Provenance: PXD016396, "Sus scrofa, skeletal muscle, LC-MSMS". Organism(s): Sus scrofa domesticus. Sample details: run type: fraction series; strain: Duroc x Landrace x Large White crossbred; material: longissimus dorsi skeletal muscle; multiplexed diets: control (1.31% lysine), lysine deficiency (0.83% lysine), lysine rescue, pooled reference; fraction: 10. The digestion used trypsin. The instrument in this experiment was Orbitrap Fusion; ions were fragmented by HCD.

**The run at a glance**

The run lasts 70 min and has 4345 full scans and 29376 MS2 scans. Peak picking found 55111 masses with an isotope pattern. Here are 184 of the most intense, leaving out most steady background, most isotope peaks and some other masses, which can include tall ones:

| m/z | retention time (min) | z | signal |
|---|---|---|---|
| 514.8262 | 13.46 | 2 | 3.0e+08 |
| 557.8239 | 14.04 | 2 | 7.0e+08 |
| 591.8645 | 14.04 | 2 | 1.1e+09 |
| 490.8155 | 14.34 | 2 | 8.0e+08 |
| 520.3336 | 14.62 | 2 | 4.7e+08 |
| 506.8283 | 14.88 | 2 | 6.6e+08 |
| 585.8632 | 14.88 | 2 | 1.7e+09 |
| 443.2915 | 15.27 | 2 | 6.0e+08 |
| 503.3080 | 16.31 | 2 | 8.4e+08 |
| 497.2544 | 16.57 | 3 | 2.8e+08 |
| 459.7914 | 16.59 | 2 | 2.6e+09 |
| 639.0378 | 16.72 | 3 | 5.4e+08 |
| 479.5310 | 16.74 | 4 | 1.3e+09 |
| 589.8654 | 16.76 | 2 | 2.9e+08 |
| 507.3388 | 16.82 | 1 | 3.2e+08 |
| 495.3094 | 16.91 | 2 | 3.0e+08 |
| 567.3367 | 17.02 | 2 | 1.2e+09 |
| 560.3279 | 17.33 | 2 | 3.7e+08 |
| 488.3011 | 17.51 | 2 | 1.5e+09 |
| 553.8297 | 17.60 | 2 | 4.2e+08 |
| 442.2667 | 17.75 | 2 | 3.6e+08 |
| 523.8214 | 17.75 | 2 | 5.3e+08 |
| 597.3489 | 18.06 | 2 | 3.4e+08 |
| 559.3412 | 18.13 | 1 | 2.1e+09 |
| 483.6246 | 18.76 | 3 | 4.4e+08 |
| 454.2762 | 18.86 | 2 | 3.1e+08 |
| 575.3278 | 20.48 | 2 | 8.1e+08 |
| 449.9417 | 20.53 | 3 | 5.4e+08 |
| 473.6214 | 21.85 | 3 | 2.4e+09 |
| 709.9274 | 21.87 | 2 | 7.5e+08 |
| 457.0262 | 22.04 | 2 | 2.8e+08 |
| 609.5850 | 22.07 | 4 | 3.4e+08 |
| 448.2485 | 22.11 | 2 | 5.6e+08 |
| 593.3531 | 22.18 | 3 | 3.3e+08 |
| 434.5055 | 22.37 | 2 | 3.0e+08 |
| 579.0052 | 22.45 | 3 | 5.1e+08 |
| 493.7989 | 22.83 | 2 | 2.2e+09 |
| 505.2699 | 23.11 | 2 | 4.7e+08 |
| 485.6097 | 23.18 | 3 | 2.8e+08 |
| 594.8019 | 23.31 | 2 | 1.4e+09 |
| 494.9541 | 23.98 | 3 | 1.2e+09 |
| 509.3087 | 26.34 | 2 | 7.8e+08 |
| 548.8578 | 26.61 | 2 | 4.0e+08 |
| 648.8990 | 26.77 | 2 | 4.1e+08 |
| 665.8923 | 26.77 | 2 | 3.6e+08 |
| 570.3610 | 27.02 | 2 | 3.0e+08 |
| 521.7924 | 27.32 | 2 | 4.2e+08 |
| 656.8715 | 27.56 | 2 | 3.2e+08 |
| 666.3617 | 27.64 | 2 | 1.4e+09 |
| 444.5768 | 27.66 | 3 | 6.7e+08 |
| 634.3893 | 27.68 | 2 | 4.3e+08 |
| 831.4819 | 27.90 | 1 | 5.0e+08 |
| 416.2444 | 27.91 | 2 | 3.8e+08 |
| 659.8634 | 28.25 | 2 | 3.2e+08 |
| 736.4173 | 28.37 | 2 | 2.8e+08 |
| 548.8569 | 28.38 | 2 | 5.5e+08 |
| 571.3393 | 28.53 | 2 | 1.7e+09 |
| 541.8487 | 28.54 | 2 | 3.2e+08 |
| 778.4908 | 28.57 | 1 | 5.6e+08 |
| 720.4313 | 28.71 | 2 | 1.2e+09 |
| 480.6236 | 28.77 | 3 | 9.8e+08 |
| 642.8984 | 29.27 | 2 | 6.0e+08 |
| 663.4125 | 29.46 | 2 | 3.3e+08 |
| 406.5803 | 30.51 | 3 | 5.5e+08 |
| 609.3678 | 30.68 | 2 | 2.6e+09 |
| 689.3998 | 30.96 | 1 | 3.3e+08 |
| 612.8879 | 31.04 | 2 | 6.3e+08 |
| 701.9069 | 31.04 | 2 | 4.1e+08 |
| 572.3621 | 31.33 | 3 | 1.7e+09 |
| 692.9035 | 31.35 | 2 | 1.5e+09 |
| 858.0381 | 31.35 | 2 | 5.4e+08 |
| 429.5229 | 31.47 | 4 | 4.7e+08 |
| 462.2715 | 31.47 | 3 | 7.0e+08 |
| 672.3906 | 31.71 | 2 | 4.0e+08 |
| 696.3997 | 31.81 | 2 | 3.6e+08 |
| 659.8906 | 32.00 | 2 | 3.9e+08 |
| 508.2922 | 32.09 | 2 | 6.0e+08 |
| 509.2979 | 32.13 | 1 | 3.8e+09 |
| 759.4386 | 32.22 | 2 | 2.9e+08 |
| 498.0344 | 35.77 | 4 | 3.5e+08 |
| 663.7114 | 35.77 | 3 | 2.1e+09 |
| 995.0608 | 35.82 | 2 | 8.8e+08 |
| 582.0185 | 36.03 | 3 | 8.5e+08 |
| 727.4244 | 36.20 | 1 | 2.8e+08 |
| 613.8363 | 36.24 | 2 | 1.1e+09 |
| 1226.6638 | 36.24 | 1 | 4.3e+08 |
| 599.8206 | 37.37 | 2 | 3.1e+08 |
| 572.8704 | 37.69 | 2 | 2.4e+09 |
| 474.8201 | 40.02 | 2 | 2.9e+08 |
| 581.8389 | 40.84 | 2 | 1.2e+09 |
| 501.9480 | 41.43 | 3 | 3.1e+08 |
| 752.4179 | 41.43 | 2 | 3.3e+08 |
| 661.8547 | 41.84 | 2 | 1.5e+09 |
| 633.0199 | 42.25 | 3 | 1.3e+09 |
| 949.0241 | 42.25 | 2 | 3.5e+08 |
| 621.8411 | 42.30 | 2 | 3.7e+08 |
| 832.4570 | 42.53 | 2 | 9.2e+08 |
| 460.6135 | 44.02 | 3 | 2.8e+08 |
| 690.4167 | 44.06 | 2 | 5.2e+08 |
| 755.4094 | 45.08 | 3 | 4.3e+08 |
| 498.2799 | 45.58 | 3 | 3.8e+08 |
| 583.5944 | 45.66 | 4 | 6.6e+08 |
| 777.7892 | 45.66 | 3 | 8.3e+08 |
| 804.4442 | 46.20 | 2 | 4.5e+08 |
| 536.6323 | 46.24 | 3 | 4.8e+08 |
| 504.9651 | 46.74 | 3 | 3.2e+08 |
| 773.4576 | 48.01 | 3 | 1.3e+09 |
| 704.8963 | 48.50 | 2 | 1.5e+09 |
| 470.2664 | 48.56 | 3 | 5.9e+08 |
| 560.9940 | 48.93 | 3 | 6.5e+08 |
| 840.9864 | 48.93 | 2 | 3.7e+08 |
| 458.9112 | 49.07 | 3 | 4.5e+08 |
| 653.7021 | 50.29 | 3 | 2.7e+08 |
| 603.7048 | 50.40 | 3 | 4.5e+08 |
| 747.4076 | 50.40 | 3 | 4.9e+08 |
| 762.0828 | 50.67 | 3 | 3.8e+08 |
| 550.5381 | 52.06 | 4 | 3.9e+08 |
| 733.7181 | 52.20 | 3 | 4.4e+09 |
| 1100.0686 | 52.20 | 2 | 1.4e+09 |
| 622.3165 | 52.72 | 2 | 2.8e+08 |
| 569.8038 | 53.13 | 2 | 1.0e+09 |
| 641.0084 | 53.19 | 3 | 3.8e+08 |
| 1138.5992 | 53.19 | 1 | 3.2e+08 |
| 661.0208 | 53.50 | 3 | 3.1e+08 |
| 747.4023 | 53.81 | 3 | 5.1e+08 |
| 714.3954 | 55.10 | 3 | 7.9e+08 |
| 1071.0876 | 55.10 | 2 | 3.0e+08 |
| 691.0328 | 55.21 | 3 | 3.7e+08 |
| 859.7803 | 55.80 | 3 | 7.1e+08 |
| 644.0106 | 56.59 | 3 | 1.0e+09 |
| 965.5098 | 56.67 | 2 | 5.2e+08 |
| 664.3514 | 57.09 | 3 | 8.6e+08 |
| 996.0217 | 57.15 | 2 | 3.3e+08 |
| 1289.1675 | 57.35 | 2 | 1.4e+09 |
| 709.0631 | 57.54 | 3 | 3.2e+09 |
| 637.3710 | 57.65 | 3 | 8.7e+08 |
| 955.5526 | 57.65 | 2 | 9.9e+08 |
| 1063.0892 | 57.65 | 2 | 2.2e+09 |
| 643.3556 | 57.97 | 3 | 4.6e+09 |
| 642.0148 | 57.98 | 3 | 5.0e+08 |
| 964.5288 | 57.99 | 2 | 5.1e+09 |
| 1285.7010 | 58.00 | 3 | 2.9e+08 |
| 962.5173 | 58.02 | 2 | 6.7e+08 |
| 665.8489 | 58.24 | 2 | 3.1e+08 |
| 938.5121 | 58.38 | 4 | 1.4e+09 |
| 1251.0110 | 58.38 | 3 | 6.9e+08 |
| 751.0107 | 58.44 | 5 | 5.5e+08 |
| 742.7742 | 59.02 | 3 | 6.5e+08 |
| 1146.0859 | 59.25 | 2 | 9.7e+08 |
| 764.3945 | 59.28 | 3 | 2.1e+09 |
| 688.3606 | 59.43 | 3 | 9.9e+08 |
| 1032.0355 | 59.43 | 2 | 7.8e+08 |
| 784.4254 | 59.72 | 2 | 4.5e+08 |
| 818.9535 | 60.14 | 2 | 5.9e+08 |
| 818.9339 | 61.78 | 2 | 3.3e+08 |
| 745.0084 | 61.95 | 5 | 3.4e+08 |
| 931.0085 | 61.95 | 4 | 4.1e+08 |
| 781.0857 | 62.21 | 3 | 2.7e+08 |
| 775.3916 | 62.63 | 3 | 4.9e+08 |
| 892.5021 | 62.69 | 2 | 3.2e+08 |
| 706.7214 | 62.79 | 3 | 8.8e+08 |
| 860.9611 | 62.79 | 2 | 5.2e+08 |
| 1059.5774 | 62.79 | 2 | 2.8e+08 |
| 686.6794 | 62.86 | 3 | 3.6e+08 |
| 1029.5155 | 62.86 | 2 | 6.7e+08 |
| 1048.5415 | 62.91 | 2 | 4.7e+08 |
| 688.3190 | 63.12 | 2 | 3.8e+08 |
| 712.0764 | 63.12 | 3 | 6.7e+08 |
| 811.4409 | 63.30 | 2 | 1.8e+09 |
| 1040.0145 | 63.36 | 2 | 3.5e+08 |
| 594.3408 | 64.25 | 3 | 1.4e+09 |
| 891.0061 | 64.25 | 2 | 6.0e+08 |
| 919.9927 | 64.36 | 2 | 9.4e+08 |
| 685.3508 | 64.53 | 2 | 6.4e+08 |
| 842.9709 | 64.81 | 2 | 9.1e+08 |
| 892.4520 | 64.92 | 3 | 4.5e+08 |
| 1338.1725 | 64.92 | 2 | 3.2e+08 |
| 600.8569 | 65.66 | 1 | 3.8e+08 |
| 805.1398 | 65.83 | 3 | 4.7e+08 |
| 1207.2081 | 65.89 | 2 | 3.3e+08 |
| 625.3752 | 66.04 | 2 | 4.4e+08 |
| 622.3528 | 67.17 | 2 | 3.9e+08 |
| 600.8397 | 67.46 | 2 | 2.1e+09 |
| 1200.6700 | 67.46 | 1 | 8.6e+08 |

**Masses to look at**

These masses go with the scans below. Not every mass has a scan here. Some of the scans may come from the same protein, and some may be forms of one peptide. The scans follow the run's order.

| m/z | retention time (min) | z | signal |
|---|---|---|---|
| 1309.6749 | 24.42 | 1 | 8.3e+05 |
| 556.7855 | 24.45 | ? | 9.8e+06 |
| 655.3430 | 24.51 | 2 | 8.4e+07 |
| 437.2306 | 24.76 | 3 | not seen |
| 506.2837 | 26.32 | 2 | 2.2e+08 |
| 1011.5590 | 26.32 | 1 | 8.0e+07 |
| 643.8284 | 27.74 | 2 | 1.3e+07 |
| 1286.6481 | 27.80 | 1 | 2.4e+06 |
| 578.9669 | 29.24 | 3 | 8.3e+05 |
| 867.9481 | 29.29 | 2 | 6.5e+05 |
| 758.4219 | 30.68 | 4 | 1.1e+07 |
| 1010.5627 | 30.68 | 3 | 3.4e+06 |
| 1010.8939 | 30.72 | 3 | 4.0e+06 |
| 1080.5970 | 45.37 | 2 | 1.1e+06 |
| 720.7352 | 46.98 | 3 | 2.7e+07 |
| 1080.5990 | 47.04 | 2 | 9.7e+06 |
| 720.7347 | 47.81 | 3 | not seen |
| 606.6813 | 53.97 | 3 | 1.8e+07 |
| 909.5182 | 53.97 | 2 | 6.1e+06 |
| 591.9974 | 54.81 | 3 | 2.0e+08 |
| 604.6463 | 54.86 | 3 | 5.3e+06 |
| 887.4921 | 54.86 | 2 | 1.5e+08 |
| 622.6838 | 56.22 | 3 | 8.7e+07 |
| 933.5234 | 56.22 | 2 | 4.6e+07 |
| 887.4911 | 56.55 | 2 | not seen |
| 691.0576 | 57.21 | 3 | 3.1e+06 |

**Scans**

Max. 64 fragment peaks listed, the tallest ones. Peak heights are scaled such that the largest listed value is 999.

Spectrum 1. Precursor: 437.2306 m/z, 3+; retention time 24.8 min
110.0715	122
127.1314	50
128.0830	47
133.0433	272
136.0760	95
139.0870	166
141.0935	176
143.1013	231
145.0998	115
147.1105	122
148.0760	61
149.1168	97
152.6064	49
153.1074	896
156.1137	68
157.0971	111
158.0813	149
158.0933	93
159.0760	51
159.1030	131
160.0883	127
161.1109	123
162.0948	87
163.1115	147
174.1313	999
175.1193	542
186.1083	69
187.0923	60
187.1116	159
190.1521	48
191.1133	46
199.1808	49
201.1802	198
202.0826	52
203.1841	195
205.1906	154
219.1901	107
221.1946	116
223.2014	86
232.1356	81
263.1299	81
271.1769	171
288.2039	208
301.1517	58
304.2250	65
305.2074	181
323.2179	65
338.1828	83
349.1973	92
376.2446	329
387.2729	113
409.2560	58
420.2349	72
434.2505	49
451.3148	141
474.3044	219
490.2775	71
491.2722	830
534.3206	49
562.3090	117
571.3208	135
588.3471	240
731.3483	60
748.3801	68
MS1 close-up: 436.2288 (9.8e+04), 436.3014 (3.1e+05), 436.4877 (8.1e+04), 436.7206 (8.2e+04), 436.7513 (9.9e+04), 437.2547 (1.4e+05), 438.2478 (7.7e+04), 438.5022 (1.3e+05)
First choice: [iTRAQ8plex]-AN[Deamidated]AC[Carbamidomethyl]NSVIR
Assignment confidence: secure, 99%
Labelled peaks: 491.2722 is b2+; 175.1193 is y1+; 133.0433 is C(cam) immonium; 588.3471 is y5+; 474.3044 is y4+; 288.2039 is y2+; 271.1769 is y2-NH3+; 571.3208 is y5-NH3+; 562.3090 is b3+; 387.2729 is y3+; 158.0933 is y1-NH3+; 748.3801 is y6+; 731.3483 is y6-NH3+; 301.1517 is internal NSV; 534.3206 is a3+

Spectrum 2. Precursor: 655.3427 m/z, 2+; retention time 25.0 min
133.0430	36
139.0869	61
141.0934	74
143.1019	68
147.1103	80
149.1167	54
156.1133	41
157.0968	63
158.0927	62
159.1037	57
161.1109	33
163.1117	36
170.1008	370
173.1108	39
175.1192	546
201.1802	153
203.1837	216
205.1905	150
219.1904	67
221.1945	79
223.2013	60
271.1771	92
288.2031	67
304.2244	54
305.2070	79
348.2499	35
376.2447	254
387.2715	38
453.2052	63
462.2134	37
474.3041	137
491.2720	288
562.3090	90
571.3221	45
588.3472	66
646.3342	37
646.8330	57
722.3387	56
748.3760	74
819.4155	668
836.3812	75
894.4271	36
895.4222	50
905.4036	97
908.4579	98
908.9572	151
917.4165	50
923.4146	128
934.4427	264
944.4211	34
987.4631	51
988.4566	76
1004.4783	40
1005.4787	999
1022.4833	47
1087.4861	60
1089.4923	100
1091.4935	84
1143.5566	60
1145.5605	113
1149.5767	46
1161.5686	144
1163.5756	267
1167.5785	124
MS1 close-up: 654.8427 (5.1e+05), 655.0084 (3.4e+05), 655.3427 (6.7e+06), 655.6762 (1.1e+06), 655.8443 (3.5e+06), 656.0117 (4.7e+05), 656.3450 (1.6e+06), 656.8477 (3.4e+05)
The same neutral mass as scan 1, in a different charge state and at about the same time. The peaks in common include scan 1's b2+, b3+, y1+, y2+, y3+, y4+, y5+ and y6+.
First choice: [iTRAQ8plex]-AN[Deamidated]AC[Carbamidomethyl]NSVIR
Assignment confidence: secure, 99%
Labelled peaks: 1005.4787 is b7-NH3+; 819.4155 is y7+; 175.1192 is y1+; 491.2720 is b2+; 934.4427 is y8+; 376.2447 is b1+; 474.3041 is y4+; 923.4146 is b6+; 905.4036 is b6-H2O+; 271.1771 is y2-NH3+; 562.3090 is b3+; 836.3812 is b5+; 748.3760 is y6+; 288.2031 is y2+; 588.3472 is y5+; 158.0927 is y1-NH3+; 646.8330 is precursor-NH3++; 722.3387 is b4+; 917.4165 is y8-NH3+; 895.4222 is a6+; 1022.4833 is b7+; 571.3221 is y5-NH3+; 1004.4783 is b7-H2O+; 387.2715 is y3+; 646.3342 is precursor-H2O++; 133.0430 is C(cam) immonium; 348.2499 is a1+

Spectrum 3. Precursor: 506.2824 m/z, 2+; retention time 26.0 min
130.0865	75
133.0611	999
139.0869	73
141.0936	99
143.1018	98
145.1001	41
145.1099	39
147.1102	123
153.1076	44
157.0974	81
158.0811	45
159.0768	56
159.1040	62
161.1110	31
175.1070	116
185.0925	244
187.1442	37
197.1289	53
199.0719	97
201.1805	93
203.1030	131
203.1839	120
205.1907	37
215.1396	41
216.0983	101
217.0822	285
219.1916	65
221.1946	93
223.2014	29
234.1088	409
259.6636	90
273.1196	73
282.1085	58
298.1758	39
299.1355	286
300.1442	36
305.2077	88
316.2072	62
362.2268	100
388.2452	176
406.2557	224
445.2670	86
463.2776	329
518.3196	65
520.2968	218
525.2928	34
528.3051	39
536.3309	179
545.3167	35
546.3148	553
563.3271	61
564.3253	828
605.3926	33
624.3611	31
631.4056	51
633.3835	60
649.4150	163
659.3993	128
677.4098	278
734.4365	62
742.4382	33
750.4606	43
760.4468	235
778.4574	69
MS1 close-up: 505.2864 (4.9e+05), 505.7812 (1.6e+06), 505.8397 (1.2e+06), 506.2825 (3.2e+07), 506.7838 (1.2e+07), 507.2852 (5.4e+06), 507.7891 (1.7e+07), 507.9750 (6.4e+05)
First choice: [iTRAQ8plex]-TGTLTTN
Assignment confidence: secure, 99%
Labelled peaks: 133.0611 is y1+; 564.3253 is b3+; 546.3148 is b3-H2O+; 234.1088 is y2+; 463.2776 is b2+; 217.0822 is y2-NH3+; 677.4098 is b4+; 185.0925 is internal TT-H2O; 760.4468 is b5-H2O+; 406.2557 is b1+; 536.3309 is a3+; 649.4150 is a4+; 203.1030 is internal TT; 659.3993 is b4-H2O+; 175.1070 is internal TT-CO; 216.0983 is y2-H2O+; 445.2670 is b2-H2O+; 778.4574 is b5+; 159.0768 is internal GT; 197.1289 is internal TL-H2O; 750.4606 is a5+; 215.1396 is internal TL; 187.1442 is internal TL-CO

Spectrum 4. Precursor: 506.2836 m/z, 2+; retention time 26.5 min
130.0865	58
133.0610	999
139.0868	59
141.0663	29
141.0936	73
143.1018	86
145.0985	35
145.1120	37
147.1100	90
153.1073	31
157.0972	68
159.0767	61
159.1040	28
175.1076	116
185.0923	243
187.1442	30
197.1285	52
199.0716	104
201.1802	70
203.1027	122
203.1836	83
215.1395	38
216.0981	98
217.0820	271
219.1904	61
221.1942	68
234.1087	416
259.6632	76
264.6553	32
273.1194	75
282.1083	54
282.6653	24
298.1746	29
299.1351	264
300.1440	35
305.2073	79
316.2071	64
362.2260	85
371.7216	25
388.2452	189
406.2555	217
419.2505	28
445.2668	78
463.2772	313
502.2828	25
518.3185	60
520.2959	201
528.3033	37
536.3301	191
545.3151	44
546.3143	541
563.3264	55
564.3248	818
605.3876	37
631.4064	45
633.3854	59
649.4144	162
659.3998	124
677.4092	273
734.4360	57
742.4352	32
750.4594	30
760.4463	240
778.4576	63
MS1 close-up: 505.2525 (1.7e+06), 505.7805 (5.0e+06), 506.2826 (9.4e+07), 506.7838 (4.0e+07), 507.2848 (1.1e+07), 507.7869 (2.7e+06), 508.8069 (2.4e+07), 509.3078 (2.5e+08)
The same precursor as scan 3 and at about the same time. The peaks in common include that scan's b1+, b2+, b3+, b4+, b5+, y1+ and y2+.
First choice: [iTRAQ8plex]-TGTLTTN
Assignment confidence: secure, 99%
Labelled peaks: 133.0610 is y1+; 564.3248 is b3+; 546.3143 is b3-H2O+; 234.1087 is y2+; 463.2772 is b2+; 677.4092 is b4+; 217.0820 is y2-NH3+; 185.0923 is internal TT-H2O; 760.4463 is b5-H2O+; 406.2555 is b1+; 536.3301 is a3+; 649.4144 is a4+; 659.3998 is b4-H2O+; 203.1027 is internal TT; 175.1076 is internal TT-CO; 216.0981 is y2-H2O+; 445.2668 is b2-H2O+; 778.4576 is b5+; 159.0767 is internal GT; 197.1285 is internal TL-H2O; 215.1395 is internal TL; 187.1442 is internal TL-CO; 750.4594 is a5+; 141.0663 is internal GT-H2O

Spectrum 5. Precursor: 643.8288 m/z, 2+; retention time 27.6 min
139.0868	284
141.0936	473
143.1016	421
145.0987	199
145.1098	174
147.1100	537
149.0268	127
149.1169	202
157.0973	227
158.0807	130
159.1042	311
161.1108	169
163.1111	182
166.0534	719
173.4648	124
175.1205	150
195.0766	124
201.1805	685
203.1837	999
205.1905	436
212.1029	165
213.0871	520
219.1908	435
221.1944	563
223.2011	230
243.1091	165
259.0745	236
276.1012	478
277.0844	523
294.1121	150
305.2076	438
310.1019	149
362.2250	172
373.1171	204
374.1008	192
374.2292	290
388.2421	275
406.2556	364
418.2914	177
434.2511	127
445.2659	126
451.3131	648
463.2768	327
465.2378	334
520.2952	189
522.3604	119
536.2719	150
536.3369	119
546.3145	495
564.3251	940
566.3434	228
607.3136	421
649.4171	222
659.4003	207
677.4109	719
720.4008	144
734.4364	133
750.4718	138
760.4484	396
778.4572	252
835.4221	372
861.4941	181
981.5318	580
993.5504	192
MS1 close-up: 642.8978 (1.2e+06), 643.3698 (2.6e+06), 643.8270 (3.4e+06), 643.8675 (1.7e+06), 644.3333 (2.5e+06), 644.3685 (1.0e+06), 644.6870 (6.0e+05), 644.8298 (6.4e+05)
Compared with scan 4, the neutral mass is about 275.09 Da heavier. The peaks in common include scan 4's b1+, b2+, b3+, b4+ and b5+.
First choice: [iTRAQ8plex]-TGTLTTNQM[Oxidation]
Assignment confidence: secure, 99%
Labelled peaks: 564.3251 is b3+; 166.0534 is y1+; 677.4109 is b4+; 277.0844 is y2-NH3+; 546.3145 is b3-H2O+; 276.1012 is y2-H2O+; 760.4484 is b5-H2O+; 406.2556 is b1+; 463.2768 is b2+; 778.4572 is b5+; 649.4171 is a4+; 659.4003 is b4-H2O+; 993.5504 is b7+; 861.4941 is b6-H2O+; 294.1121 is y2+; 445.2659 is b2-H2O+; 536.3369 is a3+

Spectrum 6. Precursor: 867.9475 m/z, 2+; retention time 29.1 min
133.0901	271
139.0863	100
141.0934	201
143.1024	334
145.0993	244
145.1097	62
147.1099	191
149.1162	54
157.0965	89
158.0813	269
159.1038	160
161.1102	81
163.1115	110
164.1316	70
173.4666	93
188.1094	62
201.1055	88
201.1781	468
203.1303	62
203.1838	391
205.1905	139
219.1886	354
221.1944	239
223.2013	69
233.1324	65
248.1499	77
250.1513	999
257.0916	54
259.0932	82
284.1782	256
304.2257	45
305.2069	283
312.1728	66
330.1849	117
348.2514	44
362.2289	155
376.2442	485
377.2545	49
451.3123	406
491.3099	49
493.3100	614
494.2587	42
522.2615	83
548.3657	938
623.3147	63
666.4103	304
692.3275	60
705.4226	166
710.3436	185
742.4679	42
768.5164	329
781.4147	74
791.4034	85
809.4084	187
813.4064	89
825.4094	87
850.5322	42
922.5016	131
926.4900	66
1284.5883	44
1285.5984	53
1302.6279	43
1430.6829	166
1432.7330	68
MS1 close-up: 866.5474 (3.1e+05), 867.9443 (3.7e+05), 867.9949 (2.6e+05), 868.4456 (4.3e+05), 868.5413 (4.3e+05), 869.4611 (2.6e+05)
First choice: [iTRAQ8plex]-GC[Carbamidomethyl]TSVIC[Carbamidomethyl]SDK[iTRAQ8plex]
Assignment confidence: probable, 90%
Labelled peaks: 451.3123 is y1+; 809.4084 is b5+; 710.3436 is b4+; 362.2289 is b1+; 922.5016 is b6+; 813.4064 is y4+; 791.4034 is b5-H2O+; 522.2615 is b2+; 781.4147 is a5+; 926.4900 is y5+; 623.3147 is b3+; 692.3275 is b4-H2O+; 1285.5984 is b9+ isotope; 1284.5883 is b9+

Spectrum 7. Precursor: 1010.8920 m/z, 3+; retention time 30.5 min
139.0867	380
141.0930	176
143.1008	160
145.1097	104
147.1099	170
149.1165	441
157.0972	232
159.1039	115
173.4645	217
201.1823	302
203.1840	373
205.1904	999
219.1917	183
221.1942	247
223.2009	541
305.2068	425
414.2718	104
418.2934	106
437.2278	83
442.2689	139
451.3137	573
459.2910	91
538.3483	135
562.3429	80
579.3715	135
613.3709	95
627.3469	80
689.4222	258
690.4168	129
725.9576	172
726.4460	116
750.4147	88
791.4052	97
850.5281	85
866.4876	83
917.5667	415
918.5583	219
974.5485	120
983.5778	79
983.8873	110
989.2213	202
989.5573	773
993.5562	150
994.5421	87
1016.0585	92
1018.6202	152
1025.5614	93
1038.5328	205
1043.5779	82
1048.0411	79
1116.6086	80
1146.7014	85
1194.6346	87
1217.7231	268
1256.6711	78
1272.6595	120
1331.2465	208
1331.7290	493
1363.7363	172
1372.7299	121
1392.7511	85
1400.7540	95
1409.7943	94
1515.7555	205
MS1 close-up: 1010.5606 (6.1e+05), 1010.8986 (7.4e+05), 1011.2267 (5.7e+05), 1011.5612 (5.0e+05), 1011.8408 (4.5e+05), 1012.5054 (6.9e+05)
First choice: [iTRAQ8plex]-IRDQM[Oxidation]AATEQDK[iTRAQ8plex]TPLQQK[iTRAQ8plex] picked at isotope +1
Assignment confidence: uncertain, 60%
Not ruled out: [iTRAQ8plex]-IRDQM[Oxidation]AATEQ[Deamidated]DK[iTRAQ8plex]TPLQQK[iTRAQ8plex], outside chance, 15%; [iTRAQ8plex]-IRDQ[Deamidated]M[Oxidation]AATEQDK[iTRAQ8plex]TPLQQK[iTRAQ8plex], outside chance, 10%
The extra dalton could be deamidation or an isotope peak.
Labelled peaks, taking the likeliest candidate: 989.5573 is y12-NH3++; 451.3137 is y1+; 917.5667 is y5+; 689.4222 is b3+; 1515.7555 is b11-CH4SO+; 989.2213 is precursor-CH4SO+++; 725.9576 is y7++; 1018.6202 is y6+; 579.3715 is y2+; 418.2934 is b1+; 459.2910 is y5++; 562.3429 is y2-NH3+; 1048.0411 is b13-H2O++

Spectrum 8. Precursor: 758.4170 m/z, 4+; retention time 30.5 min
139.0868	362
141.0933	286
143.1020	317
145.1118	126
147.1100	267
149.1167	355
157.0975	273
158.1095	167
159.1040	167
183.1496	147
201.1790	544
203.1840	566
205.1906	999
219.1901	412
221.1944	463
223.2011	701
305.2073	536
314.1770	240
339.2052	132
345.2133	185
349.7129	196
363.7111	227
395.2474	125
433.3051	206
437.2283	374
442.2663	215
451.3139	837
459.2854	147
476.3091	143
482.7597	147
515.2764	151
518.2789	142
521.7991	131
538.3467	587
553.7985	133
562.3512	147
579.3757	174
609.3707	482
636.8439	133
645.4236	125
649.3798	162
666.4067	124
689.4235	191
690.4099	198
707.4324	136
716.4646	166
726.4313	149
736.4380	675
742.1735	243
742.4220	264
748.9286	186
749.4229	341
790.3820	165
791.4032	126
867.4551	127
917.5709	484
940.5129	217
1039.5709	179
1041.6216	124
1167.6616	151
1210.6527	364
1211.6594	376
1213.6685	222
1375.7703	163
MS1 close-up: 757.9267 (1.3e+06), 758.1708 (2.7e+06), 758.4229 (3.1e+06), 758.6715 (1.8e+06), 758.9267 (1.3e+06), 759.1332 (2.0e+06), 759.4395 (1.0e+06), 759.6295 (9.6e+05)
First choice: [iTRAQ8plex]-IRDQM[Oxidation]AATEQDK[iTRAQ8plex]TPLQQK[iTRAQ8plex] picked at isotope +1
Assignment confidence: favoured, 80%
Not ruled out: [iTRAQ8plex]-IRDQM[Oxidation]AATEQ[Deamidated]DK[iTRAQ8plex]TPLQQK[iTRAQ8plex], outside chance, 10%
The extra dalton could be deamidation or an isotope peak.
Labelled peaks, taking the likeliest candidate: 451.3139 is y1+; 917.5709 is y5+; 742.4220 is precursor-CH4SO++++ isotope; 742.1735 is precursor-CH4SO++++; 433.3051 is y1-H2O+; 690.4099 is y3-NH3+; 689.4235 is b3+; 345.2133 is b3++; 579.3757 is y2+; 790.3820 is b11++; 482.7597 is b5++; 562.3512 is y2-NH3+; 459.2854 is y5++; 518.2789 is b6++; 707.4324 is y3+; 553.7985 is b7++

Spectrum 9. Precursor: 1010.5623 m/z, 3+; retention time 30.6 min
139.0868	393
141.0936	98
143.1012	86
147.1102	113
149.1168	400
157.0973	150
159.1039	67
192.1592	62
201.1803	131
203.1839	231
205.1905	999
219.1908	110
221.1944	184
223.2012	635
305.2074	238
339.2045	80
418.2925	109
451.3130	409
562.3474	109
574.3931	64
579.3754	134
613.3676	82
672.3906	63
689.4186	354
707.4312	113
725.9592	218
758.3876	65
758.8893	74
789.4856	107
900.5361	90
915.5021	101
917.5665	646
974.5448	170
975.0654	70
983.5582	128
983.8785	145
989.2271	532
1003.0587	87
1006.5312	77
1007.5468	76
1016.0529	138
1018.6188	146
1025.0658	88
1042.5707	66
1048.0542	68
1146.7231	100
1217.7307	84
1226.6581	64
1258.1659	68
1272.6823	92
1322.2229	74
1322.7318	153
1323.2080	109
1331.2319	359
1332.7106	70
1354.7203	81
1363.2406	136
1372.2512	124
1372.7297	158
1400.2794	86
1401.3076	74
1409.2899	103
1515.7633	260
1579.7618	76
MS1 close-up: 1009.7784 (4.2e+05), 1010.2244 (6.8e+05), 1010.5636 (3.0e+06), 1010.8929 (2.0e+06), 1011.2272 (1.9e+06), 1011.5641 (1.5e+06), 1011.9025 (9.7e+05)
First choice: [iTRAQ8plex]-IRDQM[Oxidation]AATEQDK[iTRAQ8plex]TPLQQK[iTRAQ8plex]
Assignment confidence: secure, 99%
Labelled peaks: 917.5665 is y5+; 989.2271 is precursor-CH4SO+++; 451.3130 is y1+; 689.4186 is b3+; 1515.7633 is b11-CH4SO+; 725.9592 is y7++; 1018.6188 is y6+; 579.3754 is y2+; 707.4312 is y3+; 562.3474 is y2-NH3+; 418.2925 is b1+; 1272.6823 is b9-CH4SO+; 900.5361 is y5-NH3+; 1025.0658 is y13-NH3++; 1006.5312 is b12++; 1579.7618 is b11+; 1048.0542 is b13-H2O++; 574.3931 is b2+; 672.3906 is b3-NH3+

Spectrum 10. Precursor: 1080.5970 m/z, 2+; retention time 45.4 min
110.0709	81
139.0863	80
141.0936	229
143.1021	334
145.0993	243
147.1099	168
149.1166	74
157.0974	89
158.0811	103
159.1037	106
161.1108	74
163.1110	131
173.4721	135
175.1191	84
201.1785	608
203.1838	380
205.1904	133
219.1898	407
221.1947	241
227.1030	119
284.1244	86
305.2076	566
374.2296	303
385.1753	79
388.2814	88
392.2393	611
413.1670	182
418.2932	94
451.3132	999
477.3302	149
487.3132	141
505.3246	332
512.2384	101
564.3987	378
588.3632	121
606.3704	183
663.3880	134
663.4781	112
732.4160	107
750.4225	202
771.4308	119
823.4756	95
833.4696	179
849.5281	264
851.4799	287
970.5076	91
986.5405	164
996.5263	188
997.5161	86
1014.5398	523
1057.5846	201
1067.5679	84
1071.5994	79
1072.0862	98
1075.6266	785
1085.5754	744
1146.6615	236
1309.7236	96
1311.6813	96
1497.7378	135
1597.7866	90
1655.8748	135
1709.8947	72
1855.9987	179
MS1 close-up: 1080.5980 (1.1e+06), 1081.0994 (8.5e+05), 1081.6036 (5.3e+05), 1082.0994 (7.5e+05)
First choice: [iTRAQ8plex]-SITGSTYAPEGEVLK[iTRAQ8plex]
Assignment confidence: secure, 99%
Labelled peaks: 451.3132 is y1+; 1075.6266 is y7+; 1085.5754 is b8+; 392.2393 is b1+; 1014.5398 is b7+; 564.3987 is y2+; 505.3246 is b2+; 851.4799 is b6+; 849.5281 is y5+; 1146.6615 is y8+; 750.4225 is b5+; 1057.5846 is a8+; 996.5263 is b7-H2O+; 606.3704 is b3+; 413.1670 is internal PEGE; 833.4696 is b6-H2O+; 986.5405 is a7+; 477.3302 is a2+; 487.3132 is b2-H2O+; 1497.7378 is b12+; 1655.8748 is y13+; 663.3880 is b4+; 588.3632 is b3-H2O+; 227.1030 is internal PE; 663.4781 is y3+; 732.4160 is b5-H2O+; 1072.0862 is precursor-NH3++; 1311.6813 is b10+; 1309.7236 is y9+; 823.4756 is a6+; 284.1244 is internal PEG; 1067.5679 is b8-H2O+; 1071.5994 is precursor-H2O++; 1709.8947 is b14+

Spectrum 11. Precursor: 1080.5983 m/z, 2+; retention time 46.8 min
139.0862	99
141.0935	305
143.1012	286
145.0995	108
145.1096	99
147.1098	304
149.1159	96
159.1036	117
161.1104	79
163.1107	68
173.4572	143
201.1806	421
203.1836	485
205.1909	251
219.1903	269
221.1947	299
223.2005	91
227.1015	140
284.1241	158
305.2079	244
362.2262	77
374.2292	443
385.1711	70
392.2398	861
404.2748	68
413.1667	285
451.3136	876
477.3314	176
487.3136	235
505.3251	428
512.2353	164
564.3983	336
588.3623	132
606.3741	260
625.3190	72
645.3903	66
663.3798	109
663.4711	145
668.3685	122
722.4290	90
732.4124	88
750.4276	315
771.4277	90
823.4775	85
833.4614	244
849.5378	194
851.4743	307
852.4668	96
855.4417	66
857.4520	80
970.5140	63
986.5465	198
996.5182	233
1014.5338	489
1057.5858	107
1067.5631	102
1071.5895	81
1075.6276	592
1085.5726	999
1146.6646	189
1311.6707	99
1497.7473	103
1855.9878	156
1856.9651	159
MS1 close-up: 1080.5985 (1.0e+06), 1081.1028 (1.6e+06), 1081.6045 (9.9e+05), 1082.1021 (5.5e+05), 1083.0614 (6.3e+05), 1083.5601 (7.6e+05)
The same precursor as scan 10. The peaks in common include that scan's b10+, b12+, y1+, y2+, y3+, y5+, y7+ and y8+.
First choice: [iTRAQ8plex]-SITGSTYAPEGEVLK[iTRAQ8plex]
Assignment confidence: secure, 99%
Labelled peaks: 1085.5726 is b8+; 451.3136 is y1+; 392.2398 is b1+; 1075.6276 is y7+; 1014.5338 is b7+; 505.3251 is b2+; 564.3983 is y2+; 750.4276 is b5+; 851.4743 is b6+; 413.1667 is internal PEGE; 606.3741 is b3+; 833.4614 is b6-H2O+; 487.3136 is b2-H2O+; 996.5182 is b7-H2O+; 986.5465 is a7+; 849.5378 is y5+; 1146.6646 is y8+; 477.3314 is a2+; 512.2353 is internal PEGEV; 284.1241 is internal PEG; 663.4711 is y3+; 227.1015 is internal PE; 588.3623 is b3-H2O+; 1057.5858 is a8+; 1497.7473 is b12+; 1067.5631 is b8-H2O+; 1311.6707 is b10+; 722.4290 is a5+; 732.4124 is b5-H2O+; 823.4775 is a6+; 1071.5895 is precursor-H2O++; 625.3190 is internal PEGEVL; 645.3903 is b4-H2O+

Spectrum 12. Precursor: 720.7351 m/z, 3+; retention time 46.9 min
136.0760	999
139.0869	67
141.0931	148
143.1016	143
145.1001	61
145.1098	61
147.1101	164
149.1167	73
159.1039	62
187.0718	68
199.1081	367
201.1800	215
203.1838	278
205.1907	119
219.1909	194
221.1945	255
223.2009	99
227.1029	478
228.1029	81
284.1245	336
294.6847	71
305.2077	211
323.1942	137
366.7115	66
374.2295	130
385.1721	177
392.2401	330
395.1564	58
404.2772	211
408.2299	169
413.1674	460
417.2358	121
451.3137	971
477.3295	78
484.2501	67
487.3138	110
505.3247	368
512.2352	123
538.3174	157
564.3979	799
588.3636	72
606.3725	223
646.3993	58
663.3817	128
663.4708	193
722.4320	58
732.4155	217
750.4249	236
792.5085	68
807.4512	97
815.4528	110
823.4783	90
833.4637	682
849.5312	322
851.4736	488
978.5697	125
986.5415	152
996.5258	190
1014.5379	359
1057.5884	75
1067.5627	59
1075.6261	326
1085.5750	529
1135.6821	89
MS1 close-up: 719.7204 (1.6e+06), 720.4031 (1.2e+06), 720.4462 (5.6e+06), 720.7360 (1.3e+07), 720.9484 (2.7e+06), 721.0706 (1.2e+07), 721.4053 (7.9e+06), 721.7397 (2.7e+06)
Same neutral mass as scan 11, at another charge and at about the same time. The peaks in common include scan 11's b6+, b7+, b8+, y1+, y2+, y3+, y5+ and y7+.
First choice: [iTRAQ8plex]-SITGSTYAPEGEVLK[iTRAQ8plex]
Assignment confidence: secure, 99%
Labelled peaks: 136.0760 is Y immonium; 451.3137 is y1+; 564.3979 is y2+; 833.4637 is b6-H2O+; 1085.5750 is b8+; 851.4736 is b6+; 227.1029 is internal PE; 413.1674 is internal PEGE; 505.3247 is b2+; 199.1081 is internal PE-CO; 1014.5379 is b7+; 284.1245 is internal PEG; 392.2401 is b1+; 1075.6261 is y7+; 849.5312 is y5+; 750.4249 is b5+; 606.3725 is b3+; 732.4155 is b5-H2O+; 663.4708 is y3+; 996.5258 is b7-H2O+; 538.3174 is y7++; 986.5415 is a7+; 978.5697 is y6+; 512.2352 is internal PEGEV; 487.3138 is b2-H2O+; 823.4783 is a6+; 477.3295 is a2+; 588.3636 is b3-H2O+; 187.0718 is internal EG; 792.5085 is y4+; 1067.5627 is b8-H2O+; 722.4320 is a5+

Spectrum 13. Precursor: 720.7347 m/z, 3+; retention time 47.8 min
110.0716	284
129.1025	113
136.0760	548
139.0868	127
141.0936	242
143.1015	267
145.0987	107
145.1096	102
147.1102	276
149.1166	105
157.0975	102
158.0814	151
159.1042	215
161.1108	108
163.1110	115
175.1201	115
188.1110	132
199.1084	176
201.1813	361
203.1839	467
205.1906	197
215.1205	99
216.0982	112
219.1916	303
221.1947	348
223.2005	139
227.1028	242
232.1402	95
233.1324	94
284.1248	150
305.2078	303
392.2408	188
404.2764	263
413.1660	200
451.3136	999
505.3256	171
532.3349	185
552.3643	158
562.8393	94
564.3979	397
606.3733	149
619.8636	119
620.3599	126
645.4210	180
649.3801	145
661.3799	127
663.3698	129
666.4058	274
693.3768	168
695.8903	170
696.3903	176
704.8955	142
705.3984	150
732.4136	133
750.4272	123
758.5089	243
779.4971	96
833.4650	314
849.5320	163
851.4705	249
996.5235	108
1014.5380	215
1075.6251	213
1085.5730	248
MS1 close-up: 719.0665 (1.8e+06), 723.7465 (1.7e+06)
The same neutral mass as scan 11, at another charge. Shared peaks include that scan's b5+, b6+, b7+, b8+, y1+, y2+, y5+ and y7+.
First choice: [iTRAQ8plex]-SITGSTYAPEGEVLK[iTRAQ8plex]
Assignment confidence: secure, 99%
Labelled peaks: 451.3136 is y1+; 136.0760 is Y immonium; 564.3979 is y2+; 833.4650 is b6-H2O+; 851.4705 is b6+; 1085.5730 is b8+; 1014.5380 is b7+; 1075.6251 is y7+; 413.1660 is internal PEGE; 392.2408 is b1+; 505.3256 is b2+; 849.5320 is y5+; 284.1248 is internal PEG; 606.3733 is b3+; 732.4136 is b5-H2O+; 750.4272 is b5+; 996.5235 is b7-H2O+

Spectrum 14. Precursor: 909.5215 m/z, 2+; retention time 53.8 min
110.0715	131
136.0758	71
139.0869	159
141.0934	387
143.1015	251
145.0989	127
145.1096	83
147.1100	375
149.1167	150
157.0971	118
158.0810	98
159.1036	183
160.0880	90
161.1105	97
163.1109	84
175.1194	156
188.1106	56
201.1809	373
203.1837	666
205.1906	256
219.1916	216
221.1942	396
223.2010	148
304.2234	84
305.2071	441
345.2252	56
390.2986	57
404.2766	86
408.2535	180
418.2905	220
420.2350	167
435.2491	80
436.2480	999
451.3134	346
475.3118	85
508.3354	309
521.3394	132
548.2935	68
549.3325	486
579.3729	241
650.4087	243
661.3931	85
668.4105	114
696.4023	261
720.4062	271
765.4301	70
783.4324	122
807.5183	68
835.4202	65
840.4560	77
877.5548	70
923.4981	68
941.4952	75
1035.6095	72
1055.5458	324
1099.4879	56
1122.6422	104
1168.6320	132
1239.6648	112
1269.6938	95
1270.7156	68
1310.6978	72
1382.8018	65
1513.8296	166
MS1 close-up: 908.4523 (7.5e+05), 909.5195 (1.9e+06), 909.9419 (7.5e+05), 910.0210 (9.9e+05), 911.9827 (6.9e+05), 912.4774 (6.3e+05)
First choice: [iTRAQ8plex]-MLFSGTNIAAGK[iTRAQ8plex]
Assignment confidence: secure, 99%
Labelled peaks: 436.2480 is b1+; 549.3325 is b2+; 451.3134 is y1+; 1055.5458 is b7+; 508.3354 is y2+; 696.4023 is b3+; 650.4087 is y4+; 579.3729 is y3+; 408.2535 is a1+; 1168.6320 is b8+; 521.3394 is a2+; 783.4324 is b4+; 668.4105 is a3+; 1239.6648 is b9+; 1122.6422 is y9+; 1269.6938 is y10+; 840.4560 is b5+; 941.4952 is b6+; 1035.6095 is y8+; 1310.6978 is b10+; 765.4301 is b4-H2O+; 923.4981 is b6-H2O+; 1382.8018 is y11+

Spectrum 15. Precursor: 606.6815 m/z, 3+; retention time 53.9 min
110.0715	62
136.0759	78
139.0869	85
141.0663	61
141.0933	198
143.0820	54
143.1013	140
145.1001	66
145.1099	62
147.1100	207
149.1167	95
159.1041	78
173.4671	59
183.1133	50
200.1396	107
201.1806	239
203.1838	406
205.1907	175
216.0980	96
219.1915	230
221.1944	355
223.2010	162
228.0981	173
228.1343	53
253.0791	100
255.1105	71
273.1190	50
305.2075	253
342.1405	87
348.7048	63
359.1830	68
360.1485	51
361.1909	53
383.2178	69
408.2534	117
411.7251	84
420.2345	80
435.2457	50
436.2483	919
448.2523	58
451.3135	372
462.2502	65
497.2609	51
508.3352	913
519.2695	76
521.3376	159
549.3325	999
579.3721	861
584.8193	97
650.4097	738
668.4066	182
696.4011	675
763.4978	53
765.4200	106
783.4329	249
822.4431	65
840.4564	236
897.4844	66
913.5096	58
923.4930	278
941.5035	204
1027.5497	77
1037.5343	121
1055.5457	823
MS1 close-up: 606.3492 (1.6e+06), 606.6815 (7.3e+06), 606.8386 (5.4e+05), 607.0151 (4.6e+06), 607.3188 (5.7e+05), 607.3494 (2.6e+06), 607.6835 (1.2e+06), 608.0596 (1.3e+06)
The same neutral mass as scan 14, in a different charge state and at about the same time. The peaks in common include that scan's b4+, b5+, b6+, b7+, y1+, y2+, y3+ and y4+.
First choice: [iTRAQ8plex]-MLFSGTNIAAGK[iTRAQ8plex]
Assignment confidence: secure, 99%
Labelled peaks: 549.3325 is b2+; 436.2483 is b1+; 508.3352 is y2+; 579.3721 is y3+; 1055.5457 is b7+; 650.4097 is y4+; 696.4011 is b3+; 451.3135 is y1+; 923.4930 is b6-H2O+; 783.4329 is b4+; 840.4564 is b5+; 941.5035 is b6+; 668.4066 is a3+; 521.3376 is a2+; 1037.5343 is b7-H2O+; 408.2534 is a1+; 200.1396 is internal NI-CO; 765.4200 is b4-H2O+; 216.0980 is internal TN; 1027.5497 is a7+; 822.4431 is b5-H2O+; 913.5096 is a6+; 143.0820 is internal AA; 763.4978 is y5+; 228.1343 is internal NI; 360.1485 is internal SGTN; 273.1190 is internal GTN

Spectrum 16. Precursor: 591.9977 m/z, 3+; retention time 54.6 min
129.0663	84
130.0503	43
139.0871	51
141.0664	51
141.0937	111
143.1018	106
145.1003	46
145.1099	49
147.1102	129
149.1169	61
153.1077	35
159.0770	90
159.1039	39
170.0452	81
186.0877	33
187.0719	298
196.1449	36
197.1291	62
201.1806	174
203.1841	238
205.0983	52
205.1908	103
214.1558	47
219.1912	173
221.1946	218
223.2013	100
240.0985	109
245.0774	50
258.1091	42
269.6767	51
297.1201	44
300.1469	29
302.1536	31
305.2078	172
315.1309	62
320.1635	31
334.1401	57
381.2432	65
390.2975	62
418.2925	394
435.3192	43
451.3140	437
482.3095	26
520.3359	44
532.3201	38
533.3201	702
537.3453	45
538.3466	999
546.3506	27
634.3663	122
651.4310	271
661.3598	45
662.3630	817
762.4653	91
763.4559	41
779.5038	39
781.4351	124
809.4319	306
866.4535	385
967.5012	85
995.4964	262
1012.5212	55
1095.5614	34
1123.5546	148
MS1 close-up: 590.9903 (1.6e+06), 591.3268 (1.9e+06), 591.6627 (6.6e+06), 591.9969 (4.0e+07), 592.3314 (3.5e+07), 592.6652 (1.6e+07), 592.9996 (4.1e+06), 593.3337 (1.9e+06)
First choice: [iTRAQ8plex]-LDEFGEQLSK[iTRAQ8plex]
Assignment confidence: secure, 99%
Labelled peaks: 538.3466 is y2+; 662.3630 is b3+; 533.3201 is b2+; 451.3140 is y1+; 418.2925 is b1+; 866.4535 is b5+; 809.4319 is b4+; 187.0719 is internal GE; 651.4310 is y3+; 995.4964 is b6+; 1123.5546 is b7+; 781.4351 is a4+; 634.3663 is a3+; 240.0985 is internal EQ-H2O; 762.4653 is y4-NH3+; 159.0770 is internal GE-CO; 967.5012 is a6+; 381.2432 is y4-H2O++; 390.2975 is a1+; 315.1309 is internal GEQ; 334.1401 is internal EFG; 205.0983 is internal FG; 269.6767 is y2++; 245.0774 is internal DE; 297.1201 is internal GEQ-H2O; 520.3359 is y2-H2O+; 258.1091 is internal EQ; 1095.5614 is a7+

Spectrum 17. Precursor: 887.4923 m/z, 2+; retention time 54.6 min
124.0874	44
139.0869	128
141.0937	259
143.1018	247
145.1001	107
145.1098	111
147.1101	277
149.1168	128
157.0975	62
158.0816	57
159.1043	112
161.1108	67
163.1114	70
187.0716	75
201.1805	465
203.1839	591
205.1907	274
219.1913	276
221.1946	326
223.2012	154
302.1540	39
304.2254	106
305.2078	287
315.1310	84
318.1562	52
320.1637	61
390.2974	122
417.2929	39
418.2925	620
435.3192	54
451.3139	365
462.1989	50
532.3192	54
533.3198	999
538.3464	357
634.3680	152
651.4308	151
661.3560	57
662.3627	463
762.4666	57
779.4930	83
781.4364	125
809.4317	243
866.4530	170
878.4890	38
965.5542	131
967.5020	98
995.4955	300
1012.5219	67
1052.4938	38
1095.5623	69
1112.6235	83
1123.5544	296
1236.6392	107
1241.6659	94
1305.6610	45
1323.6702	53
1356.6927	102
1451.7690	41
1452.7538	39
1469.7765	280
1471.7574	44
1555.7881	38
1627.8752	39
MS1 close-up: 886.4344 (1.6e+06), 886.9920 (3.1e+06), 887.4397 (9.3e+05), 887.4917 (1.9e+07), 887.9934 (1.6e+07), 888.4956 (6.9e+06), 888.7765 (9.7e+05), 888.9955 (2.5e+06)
Same neutral mass as scan 16, at another charge and at about the same time. Shared peaks include scan 16's b3+, b4+, b5+, b6+, b7+, y1+, y2+ and y3+.
First choice: [iTRAQ8plex]-LDEFGEQLSK[iTRAQ8plex]
Assignment confidence: secure, 99%
Labelled peaks: 533.3198 is b2+; 418.2925 is b1+; 662.3627 is b3+; 451.3139 is y1+; 538.3464 is y2+; 995.4955 is b6+; 1123.5544 is b7+; 809.4317 is b4+; 866.4530 is b5+; 634.3680 is a3+; 651.4308 is y3+; 965.5542 is y6+; 781.4364 is a4+; 390.2974 is a1+; 1236.6392 is b8+; 1356.6927 is y9+; 967.5020 is a6+; 1241.6659 is y8+; 315.1310 is internal GEQ; 779.4930 is y4+; 1112.6235 is y7+; 187.0716 is internal GE; 1095.5623 is a7+; 762.4666 is y4-NH3+; 1323.6702 is b9+; 462.1989 is internal FGEQ; 1305.6610 is b9-H2O+; 878.4890 is precursor-H2O++

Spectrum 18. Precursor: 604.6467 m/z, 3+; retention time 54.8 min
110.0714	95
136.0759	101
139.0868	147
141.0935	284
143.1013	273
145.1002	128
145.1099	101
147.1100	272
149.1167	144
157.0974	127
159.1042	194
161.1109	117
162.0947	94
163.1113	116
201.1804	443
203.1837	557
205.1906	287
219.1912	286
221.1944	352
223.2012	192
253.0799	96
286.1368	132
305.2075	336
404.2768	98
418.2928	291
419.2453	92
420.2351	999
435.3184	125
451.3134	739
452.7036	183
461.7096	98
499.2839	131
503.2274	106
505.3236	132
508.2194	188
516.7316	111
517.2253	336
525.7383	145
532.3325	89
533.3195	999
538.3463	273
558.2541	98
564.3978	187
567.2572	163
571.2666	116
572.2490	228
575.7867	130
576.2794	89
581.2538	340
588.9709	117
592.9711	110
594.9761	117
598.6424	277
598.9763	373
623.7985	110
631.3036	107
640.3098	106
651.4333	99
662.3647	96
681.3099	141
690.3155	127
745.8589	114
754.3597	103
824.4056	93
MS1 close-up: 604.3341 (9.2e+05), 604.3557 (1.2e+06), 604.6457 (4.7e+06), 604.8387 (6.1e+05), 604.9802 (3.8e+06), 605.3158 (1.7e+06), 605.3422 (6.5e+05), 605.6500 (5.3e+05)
First choice: no reliable match

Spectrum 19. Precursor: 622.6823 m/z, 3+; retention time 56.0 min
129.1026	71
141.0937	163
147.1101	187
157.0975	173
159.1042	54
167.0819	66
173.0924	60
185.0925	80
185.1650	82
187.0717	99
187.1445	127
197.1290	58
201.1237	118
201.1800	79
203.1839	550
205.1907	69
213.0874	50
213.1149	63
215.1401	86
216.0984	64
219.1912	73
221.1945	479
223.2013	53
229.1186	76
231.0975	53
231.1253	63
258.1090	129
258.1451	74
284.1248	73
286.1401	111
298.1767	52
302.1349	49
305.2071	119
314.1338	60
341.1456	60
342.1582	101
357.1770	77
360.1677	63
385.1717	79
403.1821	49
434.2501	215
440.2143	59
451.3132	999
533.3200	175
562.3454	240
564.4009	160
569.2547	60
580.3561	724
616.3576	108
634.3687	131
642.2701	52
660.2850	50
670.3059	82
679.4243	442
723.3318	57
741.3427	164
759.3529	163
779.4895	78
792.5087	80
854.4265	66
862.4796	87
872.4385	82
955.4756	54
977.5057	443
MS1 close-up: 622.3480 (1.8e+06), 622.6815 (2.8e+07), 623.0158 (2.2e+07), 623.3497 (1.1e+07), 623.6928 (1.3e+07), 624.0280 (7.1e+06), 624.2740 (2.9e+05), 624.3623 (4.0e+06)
First choice: VGEATETALTTLVEK[iTRAQ8plex]
Assignment confidence: secure, 99%
Labelled peaks: 451.3132 is y1+; 580.3561 is y2+; 679.4243 is y3+; 562.3454 is y2-H2O+; 157.0975 is b2+; 741.3427 is b8-H2O+; 759.3529 is b8+; 258.1090 is internal GEA; 187.1445 is internal LT-CO; 201.1237 is internal VE-CO; 286.1401 is b3+; 187.0717 is internal GE; 215.1401 is internal LT; 670.3059 is b7-H2O+; 872.4385 is b9+; 792.5087 is y4+; 357.1770 is b4+; 229.1186 is internal VE; 258.1451 is a3+; 284.1248 is internal EAT-H2O; 129.1026 is a2+; 854.4265 is b9-H2O+; 569.2547 is b6-H2O+; 173.0924 is internal AT; 440.2143 is b5-H2O+; 197.1290 is internal LT-H2O; 955.4756 is b10-H2O+; 231.0975 is internal TE; 213.0874 is internal TE-H2O; 403.1821 is internal ATET; 302.1349 is internal EAT

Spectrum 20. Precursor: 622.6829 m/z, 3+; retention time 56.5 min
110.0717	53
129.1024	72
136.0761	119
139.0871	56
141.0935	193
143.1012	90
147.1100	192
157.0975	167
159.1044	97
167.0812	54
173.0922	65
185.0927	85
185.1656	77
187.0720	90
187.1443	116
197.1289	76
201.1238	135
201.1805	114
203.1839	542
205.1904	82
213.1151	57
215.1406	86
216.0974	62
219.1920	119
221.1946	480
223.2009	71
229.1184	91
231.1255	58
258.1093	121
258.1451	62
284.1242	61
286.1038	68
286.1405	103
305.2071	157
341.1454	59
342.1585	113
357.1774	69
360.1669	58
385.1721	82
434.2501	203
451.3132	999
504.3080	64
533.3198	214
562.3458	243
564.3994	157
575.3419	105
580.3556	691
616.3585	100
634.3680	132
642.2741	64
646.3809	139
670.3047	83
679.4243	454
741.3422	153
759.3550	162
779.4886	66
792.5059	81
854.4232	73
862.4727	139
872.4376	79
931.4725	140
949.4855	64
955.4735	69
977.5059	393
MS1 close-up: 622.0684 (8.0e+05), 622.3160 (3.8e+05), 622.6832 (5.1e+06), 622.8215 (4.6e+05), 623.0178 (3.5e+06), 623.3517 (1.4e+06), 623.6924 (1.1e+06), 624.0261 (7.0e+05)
The same precursor as scan 19 and at about the same time. The peaks in common include that scan's b3+, b4+, b8+, b9+, y1+, y2+, y3+ and y4+.
First choice: VGEATETALTTLVEK[iTRAQ8plex]
Assignment confidence: secure, 99%
Labelled peaks: 451.3132 is y1+; 580.3556 is y2+; 679.4243 is y3+; 562.3458 is y2-H2O+; 157.0975 is b2+; 759.3550 is b8+; 741.3422 is b8-H2O+; 258.1093 is internal GEA; 286.1405 is b3+; 670.3047 is b7-H2O+; 792.5059 is y4+; 872.4376 is b9+; 854.4232 is b9-H2O+; 129.1024 is a2+; 357.1774 is b4+; 955.4735 is b10-H2O+; 258.1451 is a3+; 139.0871 is b2-H2O+

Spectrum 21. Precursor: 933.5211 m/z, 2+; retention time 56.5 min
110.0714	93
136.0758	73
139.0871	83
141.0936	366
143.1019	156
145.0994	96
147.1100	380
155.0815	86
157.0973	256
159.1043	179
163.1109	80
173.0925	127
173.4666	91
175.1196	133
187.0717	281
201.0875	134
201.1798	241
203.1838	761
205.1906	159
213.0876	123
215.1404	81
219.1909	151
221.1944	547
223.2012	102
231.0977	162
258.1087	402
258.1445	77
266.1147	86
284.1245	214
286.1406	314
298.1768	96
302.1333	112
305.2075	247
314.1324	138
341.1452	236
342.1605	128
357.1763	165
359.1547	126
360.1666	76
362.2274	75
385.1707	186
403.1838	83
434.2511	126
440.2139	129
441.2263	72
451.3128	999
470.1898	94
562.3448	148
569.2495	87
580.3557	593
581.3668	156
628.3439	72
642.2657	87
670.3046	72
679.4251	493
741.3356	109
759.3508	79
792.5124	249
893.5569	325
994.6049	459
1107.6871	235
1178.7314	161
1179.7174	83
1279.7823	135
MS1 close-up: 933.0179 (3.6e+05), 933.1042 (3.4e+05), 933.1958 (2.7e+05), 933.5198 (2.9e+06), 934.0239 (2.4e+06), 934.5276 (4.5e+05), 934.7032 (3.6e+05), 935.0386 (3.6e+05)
The same neutral mass as scan 20, in a different charge state and at about the same time. Shared peaks include scan 20's b2+, b3+, b4+, b8+, y1+, y2+, y3+ and y4+.
First choice: VGEATETALTTLVEK[iTRAQ8plex]
Assignment confidence: secure, 99%
Labelled peaks: 451.3128 is y1+; 580.3557 is y2+; 679.4251 is y3+; 994.6049 is y6+; 258.1087 is internal GEA; 893.5569 is y5+; 286.1406 is b3+; 187.0717 is internal GE; 157.0973 is b2+; 792.5124 is y4+; 1107.6871 is y7+; 284.1245 is internal EAT-H2O; 357.1763 is b4+; 231.0977 is internal TE; 1178.7314 is y8+; 562.3448 is y2-H2O+; 1279.7823 is y9+; 201.0875 is internal EA; 440.2139 is b5-H2O+; 173.0925 is internal AT; 359.1547 is internal GEAT; 213.0876 is internal TE-H2O; 302.1333 is internal EAT; 741.3356 is b8-H2O+; 569.2495 is b6-H2O+; 155.0815 is internal AT-H2O; 139.0871 is b2-H2O+; 403.1838 is internal ATET; 215.1404 is internal LT; 759.3508 is b8+; 258.1445 is a3+; 670.3046 is b7-H2O+

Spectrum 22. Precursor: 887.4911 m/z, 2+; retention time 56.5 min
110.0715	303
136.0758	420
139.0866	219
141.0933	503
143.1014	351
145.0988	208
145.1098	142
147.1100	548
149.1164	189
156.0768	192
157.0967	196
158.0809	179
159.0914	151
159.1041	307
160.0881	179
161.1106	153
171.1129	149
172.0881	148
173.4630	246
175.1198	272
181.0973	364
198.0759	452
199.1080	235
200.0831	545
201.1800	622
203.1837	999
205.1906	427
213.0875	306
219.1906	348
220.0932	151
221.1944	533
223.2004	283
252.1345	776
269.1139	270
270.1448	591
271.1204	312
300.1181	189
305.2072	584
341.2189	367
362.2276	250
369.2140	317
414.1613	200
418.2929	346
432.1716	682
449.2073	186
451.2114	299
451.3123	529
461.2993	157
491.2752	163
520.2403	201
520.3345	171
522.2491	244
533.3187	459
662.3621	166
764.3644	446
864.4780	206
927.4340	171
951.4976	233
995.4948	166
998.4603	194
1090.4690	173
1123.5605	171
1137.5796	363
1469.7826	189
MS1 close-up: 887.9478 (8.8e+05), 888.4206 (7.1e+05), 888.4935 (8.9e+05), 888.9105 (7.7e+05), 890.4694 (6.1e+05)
The same precursor as scan 17, but 2 min later. Recurring here: that scan's b1+, b2+, b3+, b6+, b7+ and y1+.
First choice: [iTRAQ8plex]-LDEFGEQLSK[iTRAQ8plex]
Assignment confidence: probable, 90%
Labelled peaks: 451.3123 is y1+; 533.3187 is b2+; 418.2929 is b1+; 520.3345 is y2-H2O+; 1123.5605 is b7+; 662.3621 is b3+; 995.4948 is b6+

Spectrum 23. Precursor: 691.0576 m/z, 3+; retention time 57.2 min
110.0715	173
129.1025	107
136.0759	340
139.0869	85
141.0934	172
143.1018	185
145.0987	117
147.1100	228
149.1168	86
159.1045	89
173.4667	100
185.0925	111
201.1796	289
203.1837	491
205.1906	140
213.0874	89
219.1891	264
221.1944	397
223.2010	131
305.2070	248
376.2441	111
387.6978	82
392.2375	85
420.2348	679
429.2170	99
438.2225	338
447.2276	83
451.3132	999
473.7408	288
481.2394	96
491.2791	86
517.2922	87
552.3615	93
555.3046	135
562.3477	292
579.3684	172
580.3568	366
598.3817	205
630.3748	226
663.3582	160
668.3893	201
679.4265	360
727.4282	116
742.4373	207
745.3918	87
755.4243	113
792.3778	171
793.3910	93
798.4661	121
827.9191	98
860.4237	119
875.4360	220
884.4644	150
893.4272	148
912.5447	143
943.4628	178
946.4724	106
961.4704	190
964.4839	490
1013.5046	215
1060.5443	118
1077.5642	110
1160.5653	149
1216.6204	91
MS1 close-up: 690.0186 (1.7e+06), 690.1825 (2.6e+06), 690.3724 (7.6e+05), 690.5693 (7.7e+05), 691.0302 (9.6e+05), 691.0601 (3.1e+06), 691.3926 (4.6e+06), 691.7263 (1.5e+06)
Compared with scan 21, this peptide measures about 205.12 Da heavier. Recurring here: scan 21's y1+, y2+ and y3+. Moved by the same mass: that scan's b8+ to 964.4839 (b7+ here).
First choice: [iTRAQ8plex]-GEATETALTTLVEK[iTRAQ8plex]
Assignment confidence: secure, 99%
Labelled peaks: 451.3132 is y1+; 964.4839 is b7+; 580.3568 is y2+; 679.4265 is y3+; 562.3477 is y2-H2O+; 875.4360 is b6-H2O+; 663.3582 is b4+; 755.4243 is y11++; 1077.5642 is b8+; 946.4724 is b7-H2O+; 491.2791 is b2+

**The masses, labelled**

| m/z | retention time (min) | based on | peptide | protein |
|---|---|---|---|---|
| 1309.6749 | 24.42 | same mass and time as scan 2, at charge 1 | [iTRAQ8plex]-AN[Deamidated]AC[Carbamidomethyl]NSVIR | ATP2A1 |
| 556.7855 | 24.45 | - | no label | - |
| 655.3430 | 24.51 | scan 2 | [iTRAQ8plex]-AN[Deamidated]AC[Carbamidomethyl]NSVIR | ATP2A1 |
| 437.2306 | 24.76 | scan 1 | [iTRAQ8plex]-AN[Deamidated]AC[Carbamidomethyl]NSVIR | ATP2A1 |
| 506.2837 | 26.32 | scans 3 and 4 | [iTRAQ8plex]-TGTLTTN | ATP2A1 (or a close relative) |
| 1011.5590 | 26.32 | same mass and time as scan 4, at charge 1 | [iTRAQ8plex]-TGTLTTN | ATP2A1 (or a close relative) |
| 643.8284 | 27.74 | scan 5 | [iTRAQ8plex]-TGTLTTNQM[Oxidation] | ATP2A1 (or a close relative) |
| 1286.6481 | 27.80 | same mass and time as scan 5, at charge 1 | [iTRAQ8plex]-TGTLTTNQM[Oxidation] | ATP2A1 (or a close relative) |
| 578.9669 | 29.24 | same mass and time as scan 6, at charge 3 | [iTRAQ8plex]-GC[Carbamidomethyl]TSVIC[Carbamidomethyl]SDK[iTRAQ8plex] | ATP2A1 (or a close relative) |
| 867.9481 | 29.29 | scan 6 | [iTRAQ8plex]-GC[Carbamidomethyl]TSVIC[Carbamidomethyl]SDK[iTRAQ8plex] | ATP2A1 (or a close relative) |
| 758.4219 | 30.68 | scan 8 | [iTRAQ8plex]-IRDQM[Oxidation]AATEQDK[iTRAQ8plex]TPLQQK[iTRAQ8plex] picked at isotope +1 (uncertain) | ATP2A1 |
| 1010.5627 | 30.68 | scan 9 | [iTRAQ8plex]-IRDQM[Oxidation]AATEQDK[iTRAQ8plex]TPLQQK[iTRAQ8plex] | ATP2A1 |
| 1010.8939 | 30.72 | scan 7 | [iTRAQ8plex]-IRDQM[Oxidation]AATEQDK[iTRAQ8plex]TPLQQK[iTRAQ8plex] picked at isotope +1 (uncertain) | ATP2A1 |
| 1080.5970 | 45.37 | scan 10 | [iTRAQ8plex]-SITGSTYAPEGEVLK[iTRAQ8plex] | ATP2A1 |
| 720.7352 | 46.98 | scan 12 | [iTRAQ8plex]-SITGSTYAPEGEVLK[iTRAQ8plex] | ATP2A1 |
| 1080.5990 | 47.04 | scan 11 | [iTRAQ8plex]-SITGSTYAPEGEVLK[iTRAQ8plex] | ATP2A1 |
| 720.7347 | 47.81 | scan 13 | [iTRAQ8plex]-SITGSTYAPEGEVLK[iTRAQ8plex] | ATP2A1 |
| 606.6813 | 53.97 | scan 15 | [iTRAQ8plex]-MLFSGTNIAAGK[iTRAQ8plex] | ATP2A1 |
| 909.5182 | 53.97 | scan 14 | [iTRAQ8plex]-MLFSGTNIAAGK[iTRAQ8plex] | ATP2A1 |
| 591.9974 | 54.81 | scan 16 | [iTRAQ8plex]-LDEFGEQLSK[iTRAQ8plex] | ATP2A1 |
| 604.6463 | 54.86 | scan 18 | no label | - |
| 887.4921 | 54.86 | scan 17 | [iTRAQ8plex]-LDEFGEQLSK[iTRAQ8plex] | ATP2A1 |
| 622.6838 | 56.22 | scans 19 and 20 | VGEATETALTTLVEK[iTRAQ8plex] | ATP2A1 |
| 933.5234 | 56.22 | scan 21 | VGEATETALTTLVEK[iTRAQ8plex] | ATP2A1 |
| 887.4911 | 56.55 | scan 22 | [iTRAQ8plex]-LDEFGEQLSK[iTRAQ8plex] | ATP2A1 |
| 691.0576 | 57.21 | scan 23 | [iTRAQ8plex]-GEATETALTTLVEK[iTRAQ8plex] | ATP2A1 |

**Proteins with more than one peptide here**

- Scans 1, 2, 3, 4, 5, 6, 7, 8, 9, 10, 11, 12, 13, 14, 15, 16, 17, 19, 20, 21, 22 and 23: 10 peptides of Calcium-transporting ATPase (ATP2A1, A0A8D1AY45). These scans cover residues 207-218, 235-262, 343-361, 383-397, 437-451 and 468-476 of its 1078 residues. 3 of the peptides could also come from a close relative.